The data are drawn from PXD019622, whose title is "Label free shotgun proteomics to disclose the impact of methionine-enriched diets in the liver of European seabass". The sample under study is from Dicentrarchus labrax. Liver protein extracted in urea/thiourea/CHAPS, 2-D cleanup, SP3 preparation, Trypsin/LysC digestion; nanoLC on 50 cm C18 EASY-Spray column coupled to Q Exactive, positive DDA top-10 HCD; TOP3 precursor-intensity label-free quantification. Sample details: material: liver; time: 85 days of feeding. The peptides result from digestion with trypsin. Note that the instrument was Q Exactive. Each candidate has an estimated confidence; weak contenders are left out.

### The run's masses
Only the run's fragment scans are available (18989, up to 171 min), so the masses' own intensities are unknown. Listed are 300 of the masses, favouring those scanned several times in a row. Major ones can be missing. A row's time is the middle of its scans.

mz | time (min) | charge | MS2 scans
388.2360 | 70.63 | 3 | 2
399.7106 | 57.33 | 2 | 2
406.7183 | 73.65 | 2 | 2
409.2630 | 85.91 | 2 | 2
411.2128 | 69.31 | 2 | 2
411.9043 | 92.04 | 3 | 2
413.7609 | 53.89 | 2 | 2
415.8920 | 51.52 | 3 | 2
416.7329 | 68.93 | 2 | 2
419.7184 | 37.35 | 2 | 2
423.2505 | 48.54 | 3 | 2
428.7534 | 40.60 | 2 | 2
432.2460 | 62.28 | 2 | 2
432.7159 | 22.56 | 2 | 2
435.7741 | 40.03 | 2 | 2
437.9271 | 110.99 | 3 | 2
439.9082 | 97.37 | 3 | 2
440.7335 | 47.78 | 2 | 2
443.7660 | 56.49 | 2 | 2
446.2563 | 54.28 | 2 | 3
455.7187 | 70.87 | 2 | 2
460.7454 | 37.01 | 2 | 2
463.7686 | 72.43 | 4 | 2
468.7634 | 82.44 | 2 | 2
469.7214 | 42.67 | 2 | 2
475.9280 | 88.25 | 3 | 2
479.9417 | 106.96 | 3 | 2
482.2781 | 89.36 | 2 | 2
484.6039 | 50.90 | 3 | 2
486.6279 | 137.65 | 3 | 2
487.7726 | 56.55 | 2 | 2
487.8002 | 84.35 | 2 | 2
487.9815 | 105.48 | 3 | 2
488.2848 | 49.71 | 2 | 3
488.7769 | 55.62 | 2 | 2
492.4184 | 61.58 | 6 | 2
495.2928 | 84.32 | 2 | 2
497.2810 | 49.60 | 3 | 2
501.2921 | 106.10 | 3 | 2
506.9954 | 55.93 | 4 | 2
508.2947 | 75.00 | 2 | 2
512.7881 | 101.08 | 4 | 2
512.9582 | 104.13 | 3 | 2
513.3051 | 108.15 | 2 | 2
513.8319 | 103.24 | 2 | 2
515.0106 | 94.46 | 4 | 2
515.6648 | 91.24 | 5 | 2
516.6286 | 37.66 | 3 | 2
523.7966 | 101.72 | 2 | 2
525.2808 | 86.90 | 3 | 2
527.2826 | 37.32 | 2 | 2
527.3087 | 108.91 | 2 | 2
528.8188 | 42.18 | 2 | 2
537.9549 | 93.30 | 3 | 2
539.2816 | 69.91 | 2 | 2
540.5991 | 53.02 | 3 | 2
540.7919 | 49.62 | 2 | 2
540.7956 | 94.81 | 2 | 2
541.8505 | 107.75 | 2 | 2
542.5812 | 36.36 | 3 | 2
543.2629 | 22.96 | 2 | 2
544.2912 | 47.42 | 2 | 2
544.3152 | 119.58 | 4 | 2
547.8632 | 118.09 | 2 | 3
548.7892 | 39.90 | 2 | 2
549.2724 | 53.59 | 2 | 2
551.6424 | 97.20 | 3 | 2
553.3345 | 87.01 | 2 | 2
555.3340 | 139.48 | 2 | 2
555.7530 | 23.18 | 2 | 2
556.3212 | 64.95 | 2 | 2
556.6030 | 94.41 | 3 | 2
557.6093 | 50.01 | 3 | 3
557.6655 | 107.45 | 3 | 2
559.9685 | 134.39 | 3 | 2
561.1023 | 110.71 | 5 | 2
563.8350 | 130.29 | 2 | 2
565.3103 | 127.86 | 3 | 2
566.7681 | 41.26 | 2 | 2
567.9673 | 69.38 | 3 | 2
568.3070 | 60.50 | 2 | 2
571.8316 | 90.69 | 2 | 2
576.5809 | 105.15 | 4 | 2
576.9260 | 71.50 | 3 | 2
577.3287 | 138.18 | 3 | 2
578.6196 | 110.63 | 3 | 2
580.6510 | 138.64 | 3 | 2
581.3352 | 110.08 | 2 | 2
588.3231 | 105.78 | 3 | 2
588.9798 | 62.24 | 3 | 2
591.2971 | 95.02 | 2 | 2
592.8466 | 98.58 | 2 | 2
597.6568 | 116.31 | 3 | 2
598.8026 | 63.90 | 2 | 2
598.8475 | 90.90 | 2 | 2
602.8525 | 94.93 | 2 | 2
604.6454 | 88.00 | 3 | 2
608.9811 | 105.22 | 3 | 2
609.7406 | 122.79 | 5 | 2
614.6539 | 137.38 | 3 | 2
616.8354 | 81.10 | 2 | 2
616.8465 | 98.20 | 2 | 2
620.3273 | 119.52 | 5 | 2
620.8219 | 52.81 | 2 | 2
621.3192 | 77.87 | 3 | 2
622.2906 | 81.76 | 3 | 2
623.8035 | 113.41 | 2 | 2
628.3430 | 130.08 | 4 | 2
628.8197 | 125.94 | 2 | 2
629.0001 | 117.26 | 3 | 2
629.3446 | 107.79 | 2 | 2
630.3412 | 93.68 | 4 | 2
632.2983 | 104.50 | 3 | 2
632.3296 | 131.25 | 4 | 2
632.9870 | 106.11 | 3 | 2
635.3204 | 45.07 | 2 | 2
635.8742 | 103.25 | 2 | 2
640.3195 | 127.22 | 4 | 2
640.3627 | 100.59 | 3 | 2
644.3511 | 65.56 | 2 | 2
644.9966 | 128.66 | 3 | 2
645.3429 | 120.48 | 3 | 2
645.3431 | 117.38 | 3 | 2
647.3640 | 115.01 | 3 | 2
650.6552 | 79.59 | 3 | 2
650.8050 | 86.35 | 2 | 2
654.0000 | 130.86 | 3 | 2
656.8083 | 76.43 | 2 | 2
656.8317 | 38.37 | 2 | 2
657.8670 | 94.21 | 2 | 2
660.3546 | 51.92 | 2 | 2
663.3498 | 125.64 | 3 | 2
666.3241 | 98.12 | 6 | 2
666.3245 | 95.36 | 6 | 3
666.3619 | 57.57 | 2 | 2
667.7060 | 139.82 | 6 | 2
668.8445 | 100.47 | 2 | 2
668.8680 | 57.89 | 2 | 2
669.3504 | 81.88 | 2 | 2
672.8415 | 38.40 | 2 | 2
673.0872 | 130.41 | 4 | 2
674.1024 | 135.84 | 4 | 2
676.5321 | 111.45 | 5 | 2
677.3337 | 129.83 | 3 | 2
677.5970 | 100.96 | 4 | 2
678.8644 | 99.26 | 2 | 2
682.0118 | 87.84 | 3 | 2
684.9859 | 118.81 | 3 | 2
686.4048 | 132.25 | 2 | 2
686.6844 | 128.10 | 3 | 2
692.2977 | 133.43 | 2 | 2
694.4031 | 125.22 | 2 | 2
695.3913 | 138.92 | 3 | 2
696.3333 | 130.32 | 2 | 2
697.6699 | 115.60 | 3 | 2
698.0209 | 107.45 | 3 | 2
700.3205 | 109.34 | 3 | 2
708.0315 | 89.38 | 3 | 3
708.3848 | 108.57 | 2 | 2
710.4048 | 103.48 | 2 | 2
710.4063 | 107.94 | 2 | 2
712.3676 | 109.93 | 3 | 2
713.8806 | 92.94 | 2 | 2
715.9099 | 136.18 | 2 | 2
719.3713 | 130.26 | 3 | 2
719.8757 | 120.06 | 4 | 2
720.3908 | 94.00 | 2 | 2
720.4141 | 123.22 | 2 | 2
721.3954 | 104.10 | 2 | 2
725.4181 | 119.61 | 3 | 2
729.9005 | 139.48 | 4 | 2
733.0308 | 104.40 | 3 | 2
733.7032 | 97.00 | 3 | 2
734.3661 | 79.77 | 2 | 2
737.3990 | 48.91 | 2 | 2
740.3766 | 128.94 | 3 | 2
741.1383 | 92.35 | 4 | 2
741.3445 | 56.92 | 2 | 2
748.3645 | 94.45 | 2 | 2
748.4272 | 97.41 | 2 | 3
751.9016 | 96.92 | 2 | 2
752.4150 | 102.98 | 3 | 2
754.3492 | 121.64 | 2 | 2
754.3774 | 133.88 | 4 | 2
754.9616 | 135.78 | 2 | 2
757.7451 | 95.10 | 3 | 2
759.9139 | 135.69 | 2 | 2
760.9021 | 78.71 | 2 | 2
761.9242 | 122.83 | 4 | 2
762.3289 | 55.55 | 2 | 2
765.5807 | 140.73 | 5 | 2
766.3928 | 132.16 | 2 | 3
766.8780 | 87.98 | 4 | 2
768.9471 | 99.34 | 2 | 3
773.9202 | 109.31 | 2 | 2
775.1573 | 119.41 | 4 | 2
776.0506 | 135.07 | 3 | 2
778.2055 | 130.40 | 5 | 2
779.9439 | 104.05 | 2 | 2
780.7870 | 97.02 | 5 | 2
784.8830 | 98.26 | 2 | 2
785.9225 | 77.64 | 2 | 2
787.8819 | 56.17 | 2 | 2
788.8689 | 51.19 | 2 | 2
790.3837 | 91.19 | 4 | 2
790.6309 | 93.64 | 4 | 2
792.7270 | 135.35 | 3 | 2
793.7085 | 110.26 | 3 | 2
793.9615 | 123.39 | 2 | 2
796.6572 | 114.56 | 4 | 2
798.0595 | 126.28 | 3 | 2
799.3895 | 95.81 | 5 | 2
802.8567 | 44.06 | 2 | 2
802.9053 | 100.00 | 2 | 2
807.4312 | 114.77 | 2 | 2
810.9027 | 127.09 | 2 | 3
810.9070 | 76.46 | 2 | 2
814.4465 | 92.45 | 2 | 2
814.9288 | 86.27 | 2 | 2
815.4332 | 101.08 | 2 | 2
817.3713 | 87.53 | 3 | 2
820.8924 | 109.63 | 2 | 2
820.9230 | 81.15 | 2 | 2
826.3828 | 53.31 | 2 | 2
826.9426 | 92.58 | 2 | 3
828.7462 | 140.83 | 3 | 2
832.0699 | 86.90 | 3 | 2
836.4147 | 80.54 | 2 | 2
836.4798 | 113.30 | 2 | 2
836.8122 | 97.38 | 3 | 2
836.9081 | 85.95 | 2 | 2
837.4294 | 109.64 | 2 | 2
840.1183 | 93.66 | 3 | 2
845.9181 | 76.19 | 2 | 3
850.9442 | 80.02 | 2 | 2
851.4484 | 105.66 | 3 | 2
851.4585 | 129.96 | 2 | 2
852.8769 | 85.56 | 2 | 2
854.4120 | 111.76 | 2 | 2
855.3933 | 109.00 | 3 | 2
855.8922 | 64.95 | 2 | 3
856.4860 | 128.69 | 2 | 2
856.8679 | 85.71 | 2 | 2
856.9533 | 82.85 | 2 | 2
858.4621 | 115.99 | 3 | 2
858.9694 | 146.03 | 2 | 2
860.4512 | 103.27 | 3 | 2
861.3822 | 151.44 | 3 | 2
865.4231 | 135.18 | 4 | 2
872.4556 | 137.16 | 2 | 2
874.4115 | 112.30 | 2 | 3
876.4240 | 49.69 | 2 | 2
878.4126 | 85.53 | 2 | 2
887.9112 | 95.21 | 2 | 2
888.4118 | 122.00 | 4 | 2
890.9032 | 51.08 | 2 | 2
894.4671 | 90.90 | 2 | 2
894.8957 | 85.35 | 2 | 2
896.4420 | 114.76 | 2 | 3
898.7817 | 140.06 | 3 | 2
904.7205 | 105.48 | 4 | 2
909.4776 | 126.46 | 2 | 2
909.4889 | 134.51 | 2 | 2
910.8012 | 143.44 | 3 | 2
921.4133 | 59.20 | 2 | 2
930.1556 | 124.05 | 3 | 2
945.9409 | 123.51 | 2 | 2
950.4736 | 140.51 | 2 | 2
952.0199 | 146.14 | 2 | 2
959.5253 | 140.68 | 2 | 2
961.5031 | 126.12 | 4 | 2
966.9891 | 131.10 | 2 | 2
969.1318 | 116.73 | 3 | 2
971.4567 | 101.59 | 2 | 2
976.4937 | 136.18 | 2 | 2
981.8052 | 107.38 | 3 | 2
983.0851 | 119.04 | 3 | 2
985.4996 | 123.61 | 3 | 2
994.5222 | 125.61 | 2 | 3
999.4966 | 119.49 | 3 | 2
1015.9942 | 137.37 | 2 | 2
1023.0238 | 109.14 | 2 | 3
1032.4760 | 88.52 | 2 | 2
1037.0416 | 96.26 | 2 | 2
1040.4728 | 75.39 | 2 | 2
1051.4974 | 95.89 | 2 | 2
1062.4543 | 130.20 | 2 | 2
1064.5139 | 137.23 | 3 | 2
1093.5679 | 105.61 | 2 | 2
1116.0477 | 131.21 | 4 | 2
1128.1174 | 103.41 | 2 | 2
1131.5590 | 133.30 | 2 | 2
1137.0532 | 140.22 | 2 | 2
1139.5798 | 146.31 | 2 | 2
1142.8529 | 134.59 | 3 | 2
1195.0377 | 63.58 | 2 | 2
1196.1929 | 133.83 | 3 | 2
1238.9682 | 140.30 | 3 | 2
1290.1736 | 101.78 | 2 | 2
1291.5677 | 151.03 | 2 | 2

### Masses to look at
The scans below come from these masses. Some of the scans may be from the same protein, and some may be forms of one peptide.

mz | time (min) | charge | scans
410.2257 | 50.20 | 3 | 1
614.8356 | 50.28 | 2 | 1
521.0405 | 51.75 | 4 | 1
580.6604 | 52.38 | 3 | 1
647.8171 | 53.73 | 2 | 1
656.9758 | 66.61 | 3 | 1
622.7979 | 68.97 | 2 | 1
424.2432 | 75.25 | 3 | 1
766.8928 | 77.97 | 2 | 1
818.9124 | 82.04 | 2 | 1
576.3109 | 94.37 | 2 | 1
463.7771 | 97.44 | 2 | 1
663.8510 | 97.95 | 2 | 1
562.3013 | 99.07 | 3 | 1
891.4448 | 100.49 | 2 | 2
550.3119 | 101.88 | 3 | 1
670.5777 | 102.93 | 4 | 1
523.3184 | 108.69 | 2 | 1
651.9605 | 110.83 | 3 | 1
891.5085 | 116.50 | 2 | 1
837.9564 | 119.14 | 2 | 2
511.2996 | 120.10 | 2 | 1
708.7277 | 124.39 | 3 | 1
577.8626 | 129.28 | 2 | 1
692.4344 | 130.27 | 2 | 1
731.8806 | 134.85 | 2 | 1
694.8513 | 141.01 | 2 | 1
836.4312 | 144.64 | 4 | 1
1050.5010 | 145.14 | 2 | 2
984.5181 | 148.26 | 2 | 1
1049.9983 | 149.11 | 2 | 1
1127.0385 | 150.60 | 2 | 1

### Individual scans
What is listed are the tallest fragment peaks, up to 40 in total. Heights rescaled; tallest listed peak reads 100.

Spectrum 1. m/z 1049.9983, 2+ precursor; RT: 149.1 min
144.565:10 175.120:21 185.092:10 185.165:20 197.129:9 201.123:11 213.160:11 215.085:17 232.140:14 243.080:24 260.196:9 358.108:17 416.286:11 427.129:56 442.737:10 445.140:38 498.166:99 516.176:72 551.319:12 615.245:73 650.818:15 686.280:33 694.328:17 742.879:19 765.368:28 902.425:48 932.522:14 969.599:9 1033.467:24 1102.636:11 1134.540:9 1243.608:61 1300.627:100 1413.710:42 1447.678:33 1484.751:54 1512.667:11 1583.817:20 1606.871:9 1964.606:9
Annotation: y1 at 175.120, a2 at 215.085, b2 at 243.080, b3 at 358.108, b4-H2O at 427.129, b4 at 445.140, b5-H2O at 498.166, b5 at 516.176, b6 at 615.245, y11²⁺ at 650.818, b7 at 686.280, y5 at 694.328, y13²⁺ at 742.879, y6 at 765.368, y7 at 902.425, y8 at 1033.467, y10 at 1243.608, y11 at 1300.627, y12 at 1413.710, y13 at 1484.751, y14 at 1583.817
Best hit: C(+39.99)VDSAVALGPLMHAFGWER [leaning]
Source protein: Uncharacterized protein (lratb.1, A0A8P4G4U9), if the peptide is right

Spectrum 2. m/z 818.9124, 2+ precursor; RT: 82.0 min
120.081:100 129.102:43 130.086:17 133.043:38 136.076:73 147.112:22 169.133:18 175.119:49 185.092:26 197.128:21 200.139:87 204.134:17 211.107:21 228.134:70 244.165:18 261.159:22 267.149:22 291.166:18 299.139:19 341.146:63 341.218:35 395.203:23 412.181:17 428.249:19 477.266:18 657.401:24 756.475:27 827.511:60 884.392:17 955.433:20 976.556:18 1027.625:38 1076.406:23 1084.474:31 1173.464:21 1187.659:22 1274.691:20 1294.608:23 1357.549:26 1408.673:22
Annotation: imm. C(cam) at 133.043, y1 at 175.119, b2-H2O at 185.092, internal-VQL at 341.218, y6 at 657.401, y7 at 756.475, y8 at 827.511, y10 at 1027.625, y11 at 1187.659, y12 at 1274.691
Best hit: TTC(+57.02)SC(+57.02)SLAVQLAAVR [confident]
Source protein: Guided entry of tail-anchored proteins factor 3, ATPase (ASNA1, A0A8C4FFK8)

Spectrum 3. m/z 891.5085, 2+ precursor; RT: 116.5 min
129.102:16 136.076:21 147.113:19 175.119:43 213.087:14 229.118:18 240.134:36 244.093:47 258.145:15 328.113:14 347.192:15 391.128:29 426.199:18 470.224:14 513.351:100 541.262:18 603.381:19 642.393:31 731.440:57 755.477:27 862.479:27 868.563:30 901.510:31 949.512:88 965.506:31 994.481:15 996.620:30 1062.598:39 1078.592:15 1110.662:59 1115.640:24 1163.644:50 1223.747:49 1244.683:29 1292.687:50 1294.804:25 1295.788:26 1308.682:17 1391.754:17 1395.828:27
Annotation: y1-H2O at 129.102, y1 at 147.113, b3-H2O at 240.134, b3 at 258.145, b5-H2O at 470.224, y4 at 513.351, b6-H2O at 541.262, y5 at 642.393, y6 at 755.477, y7 at 868.563, y8 at 996.620, y9 at 1110.662, y10 at 1223.747, y12 at 1395.828
Best hit: ASVETALNQLLEPIRK [confident]
Source protein: Tyrosine--tRNA ligase (yars1, A0A8C4F954)

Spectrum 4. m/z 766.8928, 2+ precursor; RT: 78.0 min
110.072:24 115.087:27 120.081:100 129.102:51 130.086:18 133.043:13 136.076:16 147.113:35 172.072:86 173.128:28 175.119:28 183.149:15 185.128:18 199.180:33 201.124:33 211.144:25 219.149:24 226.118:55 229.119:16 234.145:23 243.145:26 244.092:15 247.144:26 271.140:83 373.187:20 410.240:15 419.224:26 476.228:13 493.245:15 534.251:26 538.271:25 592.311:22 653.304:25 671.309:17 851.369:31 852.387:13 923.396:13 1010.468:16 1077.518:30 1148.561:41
Annotation: nothing assigned
Best hit: no confident match

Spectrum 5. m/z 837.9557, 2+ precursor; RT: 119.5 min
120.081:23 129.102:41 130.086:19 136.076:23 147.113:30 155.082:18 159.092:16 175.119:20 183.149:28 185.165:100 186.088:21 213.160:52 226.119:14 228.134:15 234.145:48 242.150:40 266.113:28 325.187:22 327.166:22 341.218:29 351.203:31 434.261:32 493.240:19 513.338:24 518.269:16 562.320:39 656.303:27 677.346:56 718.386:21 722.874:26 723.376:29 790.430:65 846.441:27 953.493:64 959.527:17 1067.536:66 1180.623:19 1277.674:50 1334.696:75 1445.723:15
Annotation: y1-H2O at 129.102, y1-NH3 at 130.086, imm. Y at 136.076, y1 at 147.113, internal-GP at 155.082, a2 at 185.165, internal-QG at 186.088, b2 at 213.160, internal-LN at 228.134, y2 at 234.145, internal-LQ at 242.150, internal-PLN at 325.187, b3 at 341.218, y4 at 434.261, y5 at 562.320, y6 at 677.346, y13-H2O²⁺ at 722.874, y13-H2O²⁺ 13C at 723.376, y7 at 790.430, y8 at 953.493, y9 at 1067.536, y10 at 1180.623, y11 at 1277.674, y12 at 1334.696, y13-NH3 at 1445.723
Best hit: VLQGPLNYLDQSLSK [confident]
Source protein: Methionine--tRNA ligase, cytoplasmic (mars1, A0A8C4E8Q1)

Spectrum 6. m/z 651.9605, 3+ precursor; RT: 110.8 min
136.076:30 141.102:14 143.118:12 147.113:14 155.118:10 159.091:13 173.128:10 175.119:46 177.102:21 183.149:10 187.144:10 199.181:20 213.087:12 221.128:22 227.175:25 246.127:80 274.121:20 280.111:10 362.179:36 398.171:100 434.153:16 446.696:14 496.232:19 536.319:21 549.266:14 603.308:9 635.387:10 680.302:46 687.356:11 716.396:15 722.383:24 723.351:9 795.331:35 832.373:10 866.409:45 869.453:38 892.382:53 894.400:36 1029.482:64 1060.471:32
Annotation: nothing assigned
Best hit: unassigned

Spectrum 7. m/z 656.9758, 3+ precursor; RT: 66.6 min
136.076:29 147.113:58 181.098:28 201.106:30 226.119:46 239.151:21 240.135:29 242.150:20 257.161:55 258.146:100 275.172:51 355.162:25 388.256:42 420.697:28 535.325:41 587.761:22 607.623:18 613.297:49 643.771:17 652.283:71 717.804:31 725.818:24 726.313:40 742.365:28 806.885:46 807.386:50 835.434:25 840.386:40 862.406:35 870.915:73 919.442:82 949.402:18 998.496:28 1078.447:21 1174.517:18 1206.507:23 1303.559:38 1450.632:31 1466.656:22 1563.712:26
Annotation: imm. Y at 136.076, y1 at 147.113, a2 at 201.106, internal-PQ at 226.119, internal-LQ at 242.150, y2-H2O at 257.161, y2-NH3 at 258.146, y2 at 275.172, internal-PQE at 355.162, y3 at 388.256, y4 at 535.325, y15³⁺ at 613.297, b12²⁺ at 717.804, y12²⁺ at 742.365, y13²⁺ at 806.885, y13²⁺ 13C at 807.386, y7 at 835.434, y14-NH3²⁺ at 862.406, y14²⁺ at 870.915, y15²⁺ at 919.442, y8 at 998.496
Best hit: MPQEVRDDYGNEFLQK [confident]
Source protein: Retinol dehydrogenase 3 (LOC127378845, A0A8C4HDH0)

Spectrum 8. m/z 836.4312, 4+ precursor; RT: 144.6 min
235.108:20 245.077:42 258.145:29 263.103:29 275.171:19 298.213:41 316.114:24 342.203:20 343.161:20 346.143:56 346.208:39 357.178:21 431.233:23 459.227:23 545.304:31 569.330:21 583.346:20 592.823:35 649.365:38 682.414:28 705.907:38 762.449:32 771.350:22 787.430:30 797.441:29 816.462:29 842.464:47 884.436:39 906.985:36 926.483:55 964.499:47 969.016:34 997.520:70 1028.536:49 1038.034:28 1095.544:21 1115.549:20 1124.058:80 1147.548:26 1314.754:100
Annotation: internal-DF-CO at 235.108, internal-DE at 245.077, y2-NH3 at 258.145, internal-DF at 263.103, y2 at 275.171, internal-DEA at 316.114, internal-LLD at 342.203, internal-DQV at 343.161, y3 at 346.208, internal-LDQ at 357.178, y5 at 545.304, b5 at 583.346, y11²⁺ at 592.823, y12²⁺ at 649.365, b6 at 682.414, y13²⁺ at 705.907, y14²⁺ at 762.449, b7 at 797.441, y8 at 816.462, y15²⁺ at 842.464, y16²⁺ at 906.985, b8 at 926.483, y17²⁺ at 964.499, b9 at 997.520, y10 at 1028.536, y18²⁺ at 1038.034, y19²⁺ at 1095.544, y20-NH3²⁺ at 1115.549, y20²⁺ at 1124.058
Best hit: ILLDQVDEAVGDFDEC(+57.02)ILLRPDSALAQAQK [confident]
Source protein: Mitochondrial import receptor subunit TOM70 (A0A8C4GQS6)

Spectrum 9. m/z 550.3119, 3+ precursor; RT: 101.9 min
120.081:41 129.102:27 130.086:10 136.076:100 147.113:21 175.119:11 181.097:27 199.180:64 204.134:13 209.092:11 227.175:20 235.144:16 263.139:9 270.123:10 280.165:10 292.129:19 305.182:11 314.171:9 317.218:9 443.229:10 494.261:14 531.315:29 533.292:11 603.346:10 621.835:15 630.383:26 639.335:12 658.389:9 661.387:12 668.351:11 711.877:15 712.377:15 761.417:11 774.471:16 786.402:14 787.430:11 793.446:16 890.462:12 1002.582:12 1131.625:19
Annotation: y1-H2O at 129.102, y1-NH3 at 130.086, imm. Y at 136.076, y1 at 147.113, a2 at 199.180, y2 at 204.134, b2 at 227.175, internal-YQ at 292.129, y3 at 305.182, y5 at 533.292, y11-NH3²⁺ at 621.835, y6 at 661.387, y12²⁺ at 711.877, y12²⁺ 13C at 712.377, y7 at 774.471, y9 at 1002.582, y10 at 1131.625
Best hit: LLYQEEVLKDITGK [confident]
Source protein: a variant or close relative of Alpha-2-macroglobulin (LOC127362165, A0A8P4G730)

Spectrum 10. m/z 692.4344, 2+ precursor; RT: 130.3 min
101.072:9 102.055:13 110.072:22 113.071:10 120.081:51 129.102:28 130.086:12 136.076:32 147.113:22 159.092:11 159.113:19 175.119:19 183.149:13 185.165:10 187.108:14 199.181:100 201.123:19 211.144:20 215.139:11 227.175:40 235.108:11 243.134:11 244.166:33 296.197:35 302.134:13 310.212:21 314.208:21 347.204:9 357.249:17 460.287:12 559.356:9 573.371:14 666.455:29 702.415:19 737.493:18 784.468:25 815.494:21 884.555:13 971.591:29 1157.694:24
Annotation: imm. F at 120.081, y1-H2O at 129.102, y1-NH3 at 130.086, y1 at 147.113, internal-SV-CO at 159.113, internal-PL-CO at 183.149, internal-SV at 187.108, a2 at 199.181, internal-IS at 201.123, internal-PL at 211.144, b2 at 227.175, internal-SF at 235.108, y2 at 244.166, b3-H2O at 296.197, internal-PLV at 310.212, b3 at 314.208, y3 at 357.249, y6 at 666.455, y7 at 737.493, y8 at 884.555, y9 at 971.591, y11 at 1157.694
Best hit: IISVSFAPLVLPK [confident]
Source protein: Protein-L-isoaspartate O-methyltransferase domain-containing protein 2 (LOC127377814, A0A8P4KMT0)

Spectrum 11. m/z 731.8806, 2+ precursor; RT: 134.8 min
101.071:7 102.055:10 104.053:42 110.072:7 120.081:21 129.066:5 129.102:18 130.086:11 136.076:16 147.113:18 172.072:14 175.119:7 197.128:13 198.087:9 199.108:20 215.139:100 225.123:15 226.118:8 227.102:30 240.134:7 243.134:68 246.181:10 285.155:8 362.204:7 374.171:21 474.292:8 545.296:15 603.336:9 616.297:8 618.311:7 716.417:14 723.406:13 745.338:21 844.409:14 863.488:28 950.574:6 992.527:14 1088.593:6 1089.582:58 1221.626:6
Annotation: nothing assigned
Best hit: unidentified

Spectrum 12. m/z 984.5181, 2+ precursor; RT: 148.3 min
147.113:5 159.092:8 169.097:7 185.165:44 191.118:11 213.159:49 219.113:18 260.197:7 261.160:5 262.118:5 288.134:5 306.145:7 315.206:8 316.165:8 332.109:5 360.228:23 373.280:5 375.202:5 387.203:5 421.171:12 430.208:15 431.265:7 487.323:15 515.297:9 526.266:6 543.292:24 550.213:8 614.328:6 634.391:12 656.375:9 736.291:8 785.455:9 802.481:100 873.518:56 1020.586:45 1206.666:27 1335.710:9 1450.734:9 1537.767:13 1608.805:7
Annotation: y1 at 147.113, imm. W at 159.092, internal-AP at 169.097, a2 at 185.165, internal-FA-CO at 191.118, b2 at 213.159, internal-FA at 219.113, y2 at 260.197, internal-IF at 261.160, internal-FN at 262.118, internal-FAS-H2O at 288.134, internal-FAS at 306.145, internal-FAP at 316.165, internal-SDE at 332.109, b3 at 360.228, y3 at 373.280, internal-FNL at 375.202, internal-FAPA at 387.203, internal-FASD at 421.171, internal-PAFN at 430.208, b4 at 431.265, y4 at 487.323, internal-PAFNL at 543.292, y5 at 634.391, internal-PAFNLL at 656.375, y7-NH3 at 785.455, y7 at 802.481, y8 at 873.518, y9 at 1020.586, y10 at 1206.666, y11 at 1335.710, y12 at 1450.734, y13 at 1537.767, y14 at 1608.805
Best hit: VIFASDEWFAPAFNLLK [confident]
Source protein: Allantoate amidinohydrolase (allc, A0A8C4F4K5)

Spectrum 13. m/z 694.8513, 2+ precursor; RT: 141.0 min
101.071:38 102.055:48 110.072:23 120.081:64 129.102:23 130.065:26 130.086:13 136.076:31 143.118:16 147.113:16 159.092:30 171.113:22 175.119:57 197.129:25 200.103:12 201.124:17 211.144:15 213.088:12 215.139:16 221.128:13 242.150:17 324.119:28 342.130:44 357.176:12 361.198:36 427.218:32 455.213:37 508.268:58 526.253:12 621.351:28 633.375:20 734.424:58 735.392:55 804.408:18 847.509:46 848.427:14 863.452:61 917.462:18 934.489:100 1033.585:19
Annotation: imm. Q at 101.071, imm. E at 102.055, imm. F at 120.081, imm. W at 159.092, y1 at 175.119, internal-AQ at 200.103, b2 at 213.088, b3-H2O at 324.119, b3 at 342.130, y2 at 361.198, a4 at 427.218, b4 at 455.213, y3 at 508.268, b5 at 526.253, y4 at 621.351, y5 at 735.392, y6 at 863.452, y7-NH3 at 917.462, y7 at 934.489
Best hit: (-17.03)-QTEIAQNIFWR [confident]
Source protein: Methionine--tRNA ligase, cytoplasmic (mars1, A0A8C4E8Q1)
Likely also present: LDQWLTTMLLR (2+, m/z 695.38): b3 at 357.176, y5 at 633.375, y6 at 734.424, y7 at 847.509, y8 at 1033.585

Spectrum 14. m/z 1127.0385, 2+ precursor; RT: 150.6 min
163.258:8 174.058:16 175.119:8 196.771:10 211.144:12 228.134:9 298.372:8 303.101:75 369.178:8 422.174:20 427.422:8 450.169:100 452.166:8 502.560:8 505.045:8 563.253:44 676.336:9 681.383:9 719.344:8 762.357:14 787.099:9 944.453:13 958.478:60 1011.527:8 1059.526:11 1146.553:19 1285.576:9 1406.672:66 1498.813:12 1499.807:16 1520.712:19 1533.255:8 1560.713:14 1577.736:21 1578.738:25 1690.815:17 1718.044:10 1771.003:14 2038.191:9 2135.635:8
Annotation: b1 at 174.058, y1 at 175.119, b2 at 303.101, a3 at 422.174, b3 at 450.169, b4 at 563.253, b5 at 676.336, y6 at 762.357, b8 at 944.453, y8 at 958.478, y9 at 1059.526, y10 at 1146.553, y12 at 1406.672, y13 at 1520.712, y14-NH3 at 1560.713, y14 at 1577.736, y14 13C at 1578.738, y15 at 1690.815
Best hit: (+42.01)-MEFLLGNPYSTPVGQC(+57.02)IER [confident]
Source protein: Target of myb1 like 2 membrane trafficking protein (tom1l2, A0A8C4EJX4)

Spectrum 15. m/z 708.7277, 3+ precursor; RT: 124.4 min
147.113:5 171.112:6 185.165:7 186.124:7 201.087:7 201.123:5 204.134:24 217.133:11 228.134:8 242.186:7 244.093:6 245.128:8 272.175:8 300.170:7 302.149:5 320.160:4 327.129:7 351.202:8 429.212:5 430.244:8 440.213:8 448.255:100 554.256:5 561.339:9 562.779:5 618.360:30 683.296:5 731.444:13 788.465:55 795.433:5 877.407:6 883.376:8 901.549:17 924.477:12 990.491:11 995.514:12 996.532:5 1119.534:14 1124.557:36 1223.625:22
Annotation: y1 at 147.113, internal-IG at 171.112, y2-H2O at 186.124, internal-EA at 201.087, y2 at 204.134, internal-PF-CO at 217.133, internal-IN at 228.134, b2 at 242.186, internal-NE at 244.093, internal-PF at 245.128, internal-PFG at 302.149, internal-PND at 327.129, y3 at 351.202, y4-H2O at 430.244, internal-LPND at 440.213, y4 at 448.255, internal-PNDIN at 554.256, y5 at 561.339, b10²⁺ at 562.779, y6 at 618.360, internal-PNDINE at 683.296, y7 at 731.444, y8 at 788.465, b7 at 795.433, y9 at 901.549, b8 at 924.477, b9 at 995.514, b10 at 1124.557, b11 at 1223.625
Best hit: KLPNDINEAEVIGLGLPFGK [confident]
Source protein: Polypyrimidine tract binding protein 1a (ptbp1a, A0A8C4GDF7)

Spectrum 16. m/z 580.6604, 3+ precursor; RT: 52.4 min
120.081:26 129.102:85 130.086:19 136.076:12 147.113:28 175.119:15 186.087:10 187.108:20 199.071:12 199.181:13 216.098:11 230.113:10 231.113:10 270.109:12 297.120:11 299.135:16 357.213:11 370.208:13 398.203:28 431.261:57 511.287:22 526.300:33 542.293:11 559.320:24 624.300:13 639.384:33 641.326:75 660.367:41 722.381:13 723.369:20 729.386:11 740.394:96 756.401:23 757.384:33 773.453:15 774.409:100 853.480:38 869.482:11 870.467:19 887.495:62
Annotation: y1-H2O at 129.102, y1-NH3 at 130.086, y1 at 147.113, internal-QG at 186.087, a2 at 187.108, internal-NT at 216.098, internal-TQ at 230.113, internal-PSN at 299.135, y3-NH3 at 357.213, internal-PSNV at 398.203, y4 at 431.261, internal-PSNVL at 511.287, y5-NH3 at 542.293, y5 at 559.320, b6-NH3 at 624.300, b6 at 641.326, y6 at 660.367, b7-H2O at 722.381, b7-NH3 at 723.369, b7 at 740.394, y7-H2O at 756.401, y7-NH3 at 757.384, y7 at 774.409, b8 at 853.480, y8-H2O at 869.482, y8-NH3 at 870.467, y8 at 887.495
Best hit: DVKPSNVLINTQGQVK [confident]
Source protein: mitogen-activated protein kinase kinase (LOC127356502, A0A8C4HI07)

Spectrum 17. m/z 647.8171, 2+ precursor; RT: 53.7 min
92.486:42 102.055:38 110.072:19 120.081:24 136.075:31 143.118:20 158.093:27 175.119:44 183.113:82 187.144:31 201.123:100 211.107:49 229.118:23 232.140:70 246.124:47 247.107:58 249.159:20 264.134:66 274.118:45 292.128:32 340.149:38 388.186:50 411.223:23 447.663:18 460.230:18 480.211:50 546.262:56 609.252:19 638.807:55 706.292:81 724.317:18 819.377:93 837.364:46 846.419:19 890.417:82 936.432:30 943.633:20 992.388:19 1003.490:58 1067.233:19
Annotation: imm. Y at 136.075, y1-NH3 at 158.093, y1 at 175.119, y2 at 232.140, a2 at 264.134, b2-H2O at 274.118, b2 at 292.128, b3-NH3 at 388.186, y5 at 546.262, p-H2O²⁺ at 638.807, y6 at 706.292, y7 at 819.377, y8 at 890.417, y9 at 1003.490
Best hit: QYLALC(+57.02)AQDGR [confident]
Source protein: WD repeat domain 43 (wdr43, A0A8C4NTQ6)
Likely also present: EVEVEVESMDK (2+, m/z 647.30): b2 at 229.118, y4 at 480.211, y5 at 609.252, y7 at 837.364, y8 at 936.432

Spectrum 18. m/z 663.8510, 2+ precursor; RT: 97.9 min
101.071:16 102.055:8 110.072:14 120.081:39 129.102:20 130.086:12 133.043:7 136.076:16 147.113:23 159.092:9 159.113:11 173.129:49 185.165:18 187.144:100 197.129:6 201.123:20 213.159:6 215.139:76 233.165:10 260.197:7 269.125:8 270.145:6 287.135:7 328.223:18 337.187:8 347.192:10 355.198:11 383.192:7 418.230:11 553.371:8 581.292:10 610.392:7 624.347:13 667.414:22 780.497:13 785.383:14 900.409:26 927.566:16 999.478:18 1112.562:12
Annotation: imm. E at 102.055, imm. F at 120.081, y1-H2O at 129.102, y1-NH3 at 130.086, imm. Y at 136.076, y1 at 147.113, internal-LV-CO at 185.165, a2 at 187.144, b2-H2O at 197.129, internal-LV at 213.159, b2 at 215.139, b3 at 328.223, y3 at 347.192, y4 at 418.230, y5 at 581.292, y7 at 785.383, y8 at 900.409, y9 at 999.478, y10 at 1112.562
Best hit: TLLVDGFYAAEK [confident]
Source protein: Trimethyllysine dioxygenase, mitochondrial (tmlhe, A0A8P4FWU6)
Likely also present: QGTIFLGGPPLVK (2+, m/z 663.89): b3 at 287.135, y5 at 553.371, y6 at 610.392, y7 at 667.414, y8 at 780.497, y9 at 927.566

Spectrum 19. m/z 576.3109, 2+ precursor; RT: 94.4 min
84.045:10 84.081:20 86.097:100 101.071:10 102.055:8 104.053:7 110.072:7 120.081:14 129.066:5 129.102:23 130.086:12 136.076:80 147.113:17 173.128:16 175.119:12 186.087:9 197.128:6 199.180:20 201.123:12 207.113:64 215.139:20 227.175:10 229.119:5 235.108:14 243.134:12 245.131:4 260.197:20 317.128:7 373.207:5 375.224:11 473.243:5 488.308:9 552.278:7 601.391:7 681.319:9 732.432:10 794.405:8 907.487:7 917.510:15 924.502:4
Annotation: imm. Q-NH3 at 84.045, imm. K-NH3 at 84.081, imm. L/I at 86.097, imm. Q at 101.071, imm. M at 104.053, y1-H2O at 129.102, y1-NH3 at 130.086, imm. Y at 136.076, y1 at 147.113, internal-GQ at 186.087, internal-LL-CO at 199.180, internal-LD-CO at 201.123, a2 at 207.113, internal-LL at 227.175, internal-LD at 229.119, b2 at 235.108, internal-ML at 245.131, y2 at 260.197, internal-GQM at 317.128, y3 at 375.224, internal-MLLD at 473.243, y4 at 488.308, y5 at 601.391, y6 at 732.432, y8 at 917.510
Best hit: AYGQMLLDLK [confident]
Source protein: Uncharacterized protein (lratb.1, A0A8P4G4U9)

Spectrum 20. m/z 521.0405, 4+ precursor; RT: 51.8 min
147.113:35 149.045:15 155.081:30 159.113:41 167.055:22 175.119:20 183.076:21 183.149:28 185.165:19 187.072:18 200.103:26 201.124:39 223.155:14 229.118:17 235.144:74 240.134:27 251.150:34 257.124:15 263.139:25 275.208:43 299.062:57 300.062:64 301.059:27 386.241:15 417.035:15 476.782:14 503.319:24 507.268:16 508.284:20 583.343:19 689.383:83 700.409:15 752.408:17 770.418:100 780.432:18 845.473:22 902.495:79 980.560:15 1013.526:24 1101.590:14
Annotation: y1 at 147.113, internal-GP at 155.081, internal-GE at 187.072, internal-AQ at 200.103, internal-TV at 201.124, internal-IH-CO at 223.155, internal-EV at 229.118, a2 at 235.144, internal-IH at 251.150, internal-AQG at 257.124, b2 at 263.139, y2 at 275.208, y3-H2O at 386.241, y4 at 503.319, y10-NH3²⁺ at 507.268, y6 at 689.383, b7-H2O at 752.408, b7 at 770.418, y8 at 845.473, y9 at 902.495, b9 at 980.560, y10-NH3 at 1013.526, y11 at 1101.590
Best hit: YVIHTVGPIAQGGVGEVEKK [fairly confident]
Source protein: Mono-ADP ribosylhydrolase 1 (macrod1, A0A8P4FWG8)

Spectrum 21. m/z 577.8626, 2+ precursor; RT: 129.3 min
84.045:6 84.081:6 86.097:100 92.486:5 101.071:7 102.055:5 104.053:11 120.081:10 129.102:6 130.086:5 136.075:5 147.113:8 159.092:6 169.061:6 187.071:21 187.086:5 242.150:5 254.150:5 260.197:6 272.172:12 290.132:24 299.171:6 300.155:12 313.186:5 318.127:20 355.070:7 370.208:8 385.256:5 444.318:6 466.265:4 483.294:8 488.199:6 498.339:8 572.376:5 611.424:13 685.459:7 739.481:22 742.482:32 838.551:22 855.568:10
Annotation: imm. E-H2O at 84.045, imm. K-NH3 at 84.081, imm. L/I at 86.097, imm. Q at 101.071, a1 at 102.055, y1-H2O at 129.102, y1-NH3 at 130.086, y1 at 147.113, b2-H2O at 169.061, b2 at 187.071, internal-LQ at 242.150, y2 at 260.197, internal-GLQ at 299.171, b3 at 300.155, internal-LQA at 313.186, internal-GLQA at 370.208, y4 at 444.318, y5 at 572.376, y6 at 685.459, y7 at 742.482, y8 at 855.568
Best hit: EGLLGLQALLK [confident]
Source protein: Cytoplasmic linker associated protein 2 (clasp2, A0A8C4FEC9)
Likely also present: MWVQLLIPR (2+, m/z 578.34): y2 at 272.172, b2 at 318.127, y3 at 385.256, y4 at 498.339, y5 at 611.424, y6 at 739.481, y7 at 838.551

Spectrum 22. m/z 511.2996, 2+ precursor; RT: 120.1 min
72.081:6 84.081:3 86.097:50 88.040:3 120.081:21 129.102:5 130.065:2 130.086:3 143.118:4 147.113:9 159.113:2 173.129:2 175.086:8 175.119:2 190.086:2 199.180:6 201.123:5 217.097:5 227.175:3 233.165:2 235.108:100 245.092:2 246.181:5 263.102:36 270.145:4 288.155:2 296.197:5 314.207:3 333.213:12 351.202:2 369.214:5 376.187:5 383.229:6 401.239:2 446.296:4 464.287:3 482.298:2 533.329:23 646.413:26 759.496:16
Annotation: imm. V at 72.081, imm. K-NH3 at 84.081, imm. L/I at 86.097, a1 at 88.040, imm. F at 120.081, y1-H2O at 129.102, y1-NH3 at 130.086, y1 at 147.113, internal-LS-CO at 173.129, internal-LL-CO at 199.180, internal-LS at 201.123, internal-LL at 227.175, a2 at 235.108, b2-H2O at 245.092, y2 at 246.181, b2 at 263.102, internal-SLS-H2O at 270.145, internal-SLS at 288.155, internal-LLS-H2O at 296.197, internal-LLS at 314.207, y3 at 333.213, b3 at 376.187, internal-LSLS at 401.239, y4 at 446.296, y5 at 533.329, y6 at 646.413, y7 at 759.496
Best hit: DFLLSLSVK [confident]
Source protein: Mono-ADP ribosylhydrolase 1 (macrod1, A0A8P4FWG8)

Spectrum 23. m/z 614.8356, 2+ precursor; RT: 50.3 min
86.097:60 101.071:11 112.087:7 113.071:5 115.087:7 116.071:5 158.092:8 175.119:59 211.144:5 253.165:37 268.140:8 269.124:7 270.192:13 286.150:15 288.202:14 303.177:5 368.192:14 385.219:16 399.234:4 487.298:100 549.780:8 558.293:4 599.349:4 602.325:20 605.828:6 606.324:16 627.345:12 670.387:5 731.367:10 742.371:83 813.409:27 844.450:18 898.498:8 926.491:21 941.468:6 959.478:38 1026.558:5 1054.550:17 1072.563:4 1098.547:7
Annotation: imm. L/I at 86.097, imm. Q at 101.071, imm. R-NH3 at 112.087, y1-NH3 at 158.092, y1 at 175.119, b2-NH3 at 253.165, b2 at 270.192, y2 at 288.202, b3-NH3 at 368.192, b3 at 385.219, y3-NH3 at 399.234, y4 at 487.298, y9-NH3²⁺ at 549.780, y9²⁺ at 558.293, p-H2O²⁺ at 605.828, p-NH3²⁺ at 606.324, b6 at 742.371, b7 at 813.409, y7 at 844.450, b8 at 941.468, y8 at 959.478, a9 at 1026.558, b9 at 1054.550, y9-NH3 at 1098.547
Best hit: IRDEEVAQLR [tentative]; or IDREEVAQLR [doubtful]

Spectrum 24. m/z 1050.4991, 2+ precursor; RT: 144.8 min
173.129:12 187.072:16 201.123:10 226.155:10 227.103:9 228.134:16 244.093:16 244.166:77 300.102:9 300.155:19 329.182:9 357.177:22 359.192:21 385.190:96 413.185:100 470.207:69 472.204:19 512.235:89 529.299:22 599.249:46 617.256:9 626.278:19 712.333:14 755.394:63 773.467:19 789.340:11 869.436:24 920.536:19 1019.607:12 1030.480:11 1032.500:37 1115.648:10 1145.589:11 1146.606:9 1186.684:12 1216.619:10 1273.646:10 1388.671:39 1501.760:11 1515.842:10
Annotation: nothing assigned
Best hit: no confident match

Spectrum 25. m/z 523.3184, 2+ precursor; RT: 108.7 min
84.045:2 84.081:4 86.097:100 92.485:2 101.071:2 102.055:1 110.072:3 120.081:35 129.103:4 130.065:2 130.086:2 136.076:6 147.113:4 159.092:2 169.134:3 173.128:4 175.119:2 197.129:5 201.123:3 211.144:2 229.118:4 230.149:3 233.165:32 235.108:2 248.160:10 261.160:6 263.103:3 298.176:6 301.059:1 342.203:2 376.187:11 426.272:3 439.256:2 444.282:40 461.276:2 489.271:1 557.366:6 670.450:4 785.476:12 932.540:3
Annotation: imm. K-NH3 at 84.081, imm. L/I at 86.097, imm. F at 120.081, y1-H2O at 129.103, y1-NH3 at 130.086, y1 at 147.113, internal-PV-CO at 169.134, internal-VT-CO at 173.128, internal-PV at 197.129, internal-VT at 201.123, internal-LP at 211.144, internal-DL at 229.118, y2-H2O at 230.149, a2 at 233.165, internal-FD-CO at 235.108, y2 at 248.160, b2 at 261.160, internal-FD at 263.103, internal-PVT at 298.176, internal-DLL at 342.203, b3 at 376.187, y4-H2O at 426.272, internal-DLLP at 439.256, y4 at 444.282, a4 at 461.276, b4 at 489.271, y5 at 557.366, y6 at 670.450, y7 at 785.476, y8 at 932.540
Best hit: IFDLLPVTK [confident]
Source protein: Alpha-2-macroglobulin (LOC127362165, A0A8P4G730)

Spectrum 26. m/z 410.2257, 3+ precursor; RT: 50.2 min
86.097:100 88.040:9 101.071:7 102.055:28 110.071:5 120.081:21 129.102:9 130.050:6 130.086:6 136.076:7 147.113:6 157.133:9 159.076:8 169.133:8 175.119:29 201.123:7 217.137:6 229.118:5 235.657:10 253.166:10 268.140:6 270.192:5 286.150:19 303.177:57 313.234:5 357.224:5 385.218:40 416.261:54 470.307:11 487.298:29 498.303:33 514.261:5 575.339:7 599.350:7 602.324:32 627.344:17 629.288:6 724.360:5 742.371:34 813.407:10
Annotation: imm. L/I at 86.097, imm. D at 88.040, imm. Q at 101.071, imm. E at 102.055, y1 at 175.119, a2 at 201.123, b2 at 229.118, internal-RE-H2O at 268.140, y2-H2O at 270.192, internal-RE at 286.150, a3 at 357.224, b3 at 385.218, y3 at 416.261, y4 at 487.298, b4 at 514.261, b6-H2O at 724.360, b6 at 742.371, b7 at 813.407
Best hit: IDREEVAQLR [fairly confident]; or IDREEVALQR [doubtful]
Source protein: Protocadherin 7a (pcdh7a, A0A8C4IK81)

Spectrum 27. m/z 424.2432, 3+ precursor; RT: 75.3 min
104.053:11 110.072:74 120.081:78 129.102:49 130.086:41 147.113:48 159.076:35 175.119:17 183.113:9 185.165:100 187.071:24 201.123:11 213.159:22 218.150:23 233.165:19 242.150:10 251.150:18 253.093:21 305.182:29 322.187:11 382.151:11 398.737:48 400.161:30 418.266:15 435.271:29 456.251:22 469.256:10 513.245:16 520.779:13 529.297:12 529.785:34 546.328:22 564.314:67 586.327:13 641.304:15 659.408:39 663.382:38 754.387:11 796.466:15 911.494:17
Annotation: imm. H at 110.072, imm. F at 120.081, y1-H2O at 129.102, y1-NH3 at 130.086, y1 at 147.113, internal-SA at 159.076, a2 at 185.165, y2-NH3 at 201.123, b2 at 213.159, y2 at 218.150, internal-LQ at 242.150, internal-HL at 251.150, internal-DH at 253.093, y3 at 305.182, y7²⁺ at 398.737, internal-FDH at 400.161, y4 at 418.266, y8²⁺ at 456.251, internal-LFDH at 513.245, y9-H2O²⁺ at 520.779, y5-NH3 at 529.297, y9²⁺ at 529.785, y5 at 546.328, y10²⁺ at 586.327, y6 at 659.408, y7 at 796.466, y8 at 911.494
Best hit: VLFDHLQLSAK [confident]
Source protein: a variant or close relative of Alpha-2-macroglobulin (LOC127362165, A0A8P4G730)

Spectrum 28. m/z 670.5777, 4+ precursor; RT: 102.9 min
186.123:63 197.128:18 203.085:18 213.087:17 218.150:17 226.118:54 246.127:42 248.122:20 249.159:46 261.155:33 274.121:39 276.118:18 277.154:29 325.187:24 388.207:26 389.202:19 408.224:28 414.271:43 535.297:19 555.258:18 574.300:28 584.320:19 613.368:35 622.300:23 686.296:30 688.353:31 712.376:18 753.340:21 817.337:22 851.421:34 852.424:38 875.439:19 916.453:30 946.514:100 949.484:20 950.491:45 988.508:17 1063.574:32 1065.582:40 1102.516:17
Annotation: y2-H2O at 186.123, b2 at 203.085, y3 at 261.155, internal-PVQ at 325.187, b4 at 388.207, y4 at 408.224, y5 at 555.258, b6 at 584.320, y6-CH4SO at 622.300, y6 at 686.296, b7 at 712.376, y7-CH4SO at 753.340, y7 at 817.337, b8 at 875.439, b18-H2O²⁺ at 988.508
Best hit: AMGKPVQYIAVHINPDQMMM(+15.99)FGGK [fairly confident]; or AMGKPVQYIAVHINPDQMM(+15.99)MFGGK [doubtful]
Source protein: Macrophage migration inhibitory factor (mif, E1UJ68)

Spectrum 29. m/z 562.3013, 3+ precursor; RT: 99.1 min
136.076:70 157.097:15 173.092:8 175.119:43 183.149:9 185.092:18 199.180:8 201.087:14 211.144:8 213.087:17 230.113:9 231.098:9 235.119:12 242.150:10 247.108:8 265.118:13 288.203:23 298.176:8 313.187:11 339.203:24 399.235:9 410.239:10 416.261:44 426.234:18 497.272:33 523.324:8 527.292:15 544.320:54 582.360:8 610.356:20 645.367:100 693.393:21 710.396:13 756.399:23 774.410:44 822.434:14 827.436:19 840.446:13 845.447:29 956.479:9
Annotation: a2 at 157.097, internal-EA-CO at 173.092, y1 at 175.119, internal-PL-CO at 183.149, b2 at 185.092, internal-EA at 201.087, internal-PL at 211.144, internal-TE-H2O at 213.087, internal-TQ at 230.113, internal-TE at 231.098, internal-LQ at 242.150, y2 at 288.203, b3 at 298.176, internal-LQA at 313.187, internal-PLQ at 339.203, y3-NH3 at 399.235, internal-PLQA at 410.239, y3 at 416.261, b4 at 426.234, b5 at 497.272, internal-PLQAL at 523.324, y4-NH3 at 527.292, y4 at 544.320, a6 at 582.360, b6 at 610.356, y5 at 645.367, b7-H2O at 693.393, y6-H2O at 756.399, y6 at 774.410, b8-H2O at 822.434, y7-H2O at 827.436, b8 at 840.446, y7 at 845.447, y8-H2O at 956.479
Best hit: SPLQALTEAETQQLR [confident]
Source protein: 4-hydroxy-2-oxoglutarate aldolase, mitochondrial (hoga1, A0A8C4DU53)

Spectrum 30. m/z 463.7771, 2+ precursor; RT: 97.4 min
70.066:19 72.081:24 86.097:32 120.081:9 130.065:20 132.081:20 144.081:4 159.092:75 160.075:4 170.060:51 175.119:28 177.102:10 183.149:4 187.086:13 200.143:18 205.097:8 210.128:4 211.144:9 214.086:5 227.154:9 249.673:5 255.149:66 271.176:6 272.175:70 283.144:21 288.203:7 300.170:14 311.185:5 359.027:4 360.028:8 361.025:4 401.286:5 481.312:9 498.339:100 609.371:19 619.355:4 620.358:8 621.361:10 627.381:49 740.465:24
Annotation: imm. P at 70.066, imm. L/I at 86.097, imm. W at 159.092, y1 at 175.119, internal-PL-CO at 183.149, internal-PL at 211.144, y4²⁺ at 249.673, y2-NH3 at 271.176, a2 at 272.175, y2 at 288.203, b2 at 300.170, y3 at 401.286, y4-NH3 at 481.312, y4 at 498.339, y5-H2O at 609.371, y5 at 627.381, y6 at 740.465
Best hit: WLEPLLR [confident]
Source protein: Acyl-CoA dehydrogenase family member 11 (ACAD11, E6ZIY7)

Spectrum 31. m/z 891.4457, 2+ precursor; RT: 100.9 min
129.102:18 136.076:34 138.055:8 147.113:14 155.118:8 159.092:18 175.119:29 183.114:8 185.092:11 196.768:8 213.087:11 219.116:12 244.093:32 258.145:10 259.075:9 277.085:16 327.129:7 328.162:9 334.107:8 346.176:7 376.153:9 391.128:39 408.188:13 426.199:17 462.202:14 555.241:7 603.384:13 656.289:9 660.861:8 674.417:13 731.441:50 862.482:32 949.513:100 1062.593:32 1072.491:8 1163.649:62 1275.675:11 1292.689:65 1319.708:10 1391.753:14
Annotation: nothing assigned
Best hit: no confident match

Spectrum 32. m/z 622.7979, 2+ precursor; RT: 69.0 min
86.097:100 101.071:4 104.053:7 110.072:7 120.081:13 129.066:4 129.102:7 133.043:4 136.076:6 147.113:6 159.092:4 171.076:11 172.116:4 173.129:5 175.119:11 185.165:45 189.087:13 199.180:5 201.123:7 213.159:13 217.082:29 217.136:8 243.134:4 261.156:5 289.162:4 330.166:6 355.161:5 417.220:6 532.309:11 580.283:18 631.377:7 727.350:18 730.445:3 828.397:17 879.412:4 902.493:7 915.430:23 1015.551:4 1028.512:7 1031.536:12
Annotation: imm. L/I at 86.097, imm. Q at 101.071, imm. F at 120.081, imm. Y at 136.076, internal-LS-CO at 173.129, y1 at 175.119, a2 at 189.087, internal-LS at 201.123, b2 at 217.082, y2 at 289.162, b3 at 330.166, y3 at 417.220, y4 at 580.283, y5 at 727.350, y6 at 828.397, y7 at 915.430, y8 at 1028.512
Best hit: TDLSTFYQNR [confident]
Source protein: Mitochondrial import receptor subunit TOM70 (A0A8C4GQS6)

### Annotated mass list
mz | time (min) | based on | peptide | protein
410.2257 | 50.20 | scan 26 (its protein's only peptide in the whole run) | IDREEVAQLR | pcdh7a (rests on one peptide)
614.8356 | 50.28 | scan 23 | IRDEEVAQLR (uncertain) | -
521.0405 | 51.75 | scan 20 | YVIHTVGPIAQGGVGEVEKK | macrod1
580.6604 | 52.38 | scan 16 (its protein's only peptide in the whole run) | DVKPSNVLINTQGQVK | mitogen-activated protein kinase kinase (A0A8C4HI07) (rests on one peptide)
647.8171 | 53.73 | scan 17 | QYLALC(+57.02)AQDGR | wdr43
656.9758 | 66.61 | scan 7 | MPQEVRDDYGNEFLQK | Retinol dehydrogenase 3 (A0A8C4HDH0)
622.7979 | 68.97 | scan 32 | TDLSTFYQNR | Mitochondrial import receptor subunit TOM70 (A0A8C4GQS6)
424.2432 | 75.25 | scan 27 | VLFDHLQLSAK | a variant or close relative of Alpha-2-macroglobulin (A0A8P4G730)
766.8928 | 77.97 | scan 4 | unlabelled | -
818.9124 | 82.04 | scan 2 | TTC(+57.02)SC(+57.02)SLAVQLAAVR | ASNA1
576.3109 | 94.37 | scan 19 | AYGQMLLDLK | lratb.1
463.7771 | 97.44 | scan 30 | WLEPLLR | ACAD11
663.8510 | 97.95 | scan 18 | TLLVDGFYAAEK | tmlhe
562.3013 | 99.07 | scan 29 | SPLQALTEAETQQLR | hoga1
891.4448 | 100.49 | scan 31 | unlabelled | -
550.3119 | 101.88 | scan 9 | LLYQEEVLKDITGK | a variant or close relative of Alpha-2-macroglobulin (A0A8P4G730)
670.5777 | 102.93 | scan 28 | AMGKPVQYIAVHINPDQMMM(+15.99)FGGK (site uncertain) | mif
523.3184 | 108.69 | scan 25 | IFDLLPVTK | Alpha-2-macroglobulin (A0A8P4G730)
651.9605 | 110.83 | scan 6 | unlabelled | -
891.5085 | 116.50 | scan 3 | ASVETALNQLLEPIRK | yars1
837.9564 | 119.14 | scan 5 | VLQGPLNYLDQSLSK | mars1
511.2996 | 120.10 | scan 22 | DFLLSLSVK | macrod1
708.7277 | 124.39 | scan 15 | KLPNDINEAEVIGLGLPFGK | ptbp1a
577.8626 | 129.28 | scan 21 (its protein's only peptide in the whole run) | EGLLGLQALLK | clasp2 (rests on one peptide)
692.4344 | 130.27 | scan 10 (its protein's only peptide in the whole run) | IISVSFAPLVLPK | Protein-L-isoaspartate O-methyltransferase domain-containing protein 2 (A0A8P4KMT0) (rests on one peptide)
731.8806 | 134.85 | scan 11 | unlabelled | -
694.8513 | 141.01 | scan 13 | (-17.03)-QTEIAQNIFWR | mars1
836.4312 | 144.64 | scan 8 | ILLDQVDEAVGDFDEC(+57.02)ILLRPDSALAQAQK | Mitochondrial import receptor subunit TOM70 (A0A8C4GQS6)
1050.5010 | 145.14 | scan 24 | unlabelled | -
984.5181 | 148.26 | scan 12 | VIFASDEWFAPAFNLLK | allc
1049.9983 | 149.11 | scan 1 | C(+39.99)VDSAVALGPLMHAFGWER (uncertain) | lratb.1, if the peptide is right
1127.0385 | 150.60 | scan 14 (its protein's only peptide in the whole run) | (+42.01)-MEFLLGNPYSTPVGQC(+57.02)IER | tom1l2 (rests on one peptide)

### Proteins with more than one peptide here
- Scans 5 and 13: 2 peptides of Methionine--tRNA ligase, cytoplasmic (mars1, A0A8C4E8Q1). These scans cover residues 113-127 and 365-375 of its 927 residues.
- Scans 8 and 32: 2 peptides of Mitochondrial import receptor subunit TOM70 (A0A8C4GQS6). These scans cover residues 119-128 and 381-410 of its 577 residues.
- Scans 9, 25 and 27: 3 peptides of Alpha-2-macroglobulin (LOC127362165, A0A8P4G730) or of its close relatives.
- Scans 20 and 22: 2 peptides of Mono-ADP ribosylhydrolase 1 (macrod1, A0A8P4FWG8). These scans cover residues 141-149 and 259-278 of its 369 residues.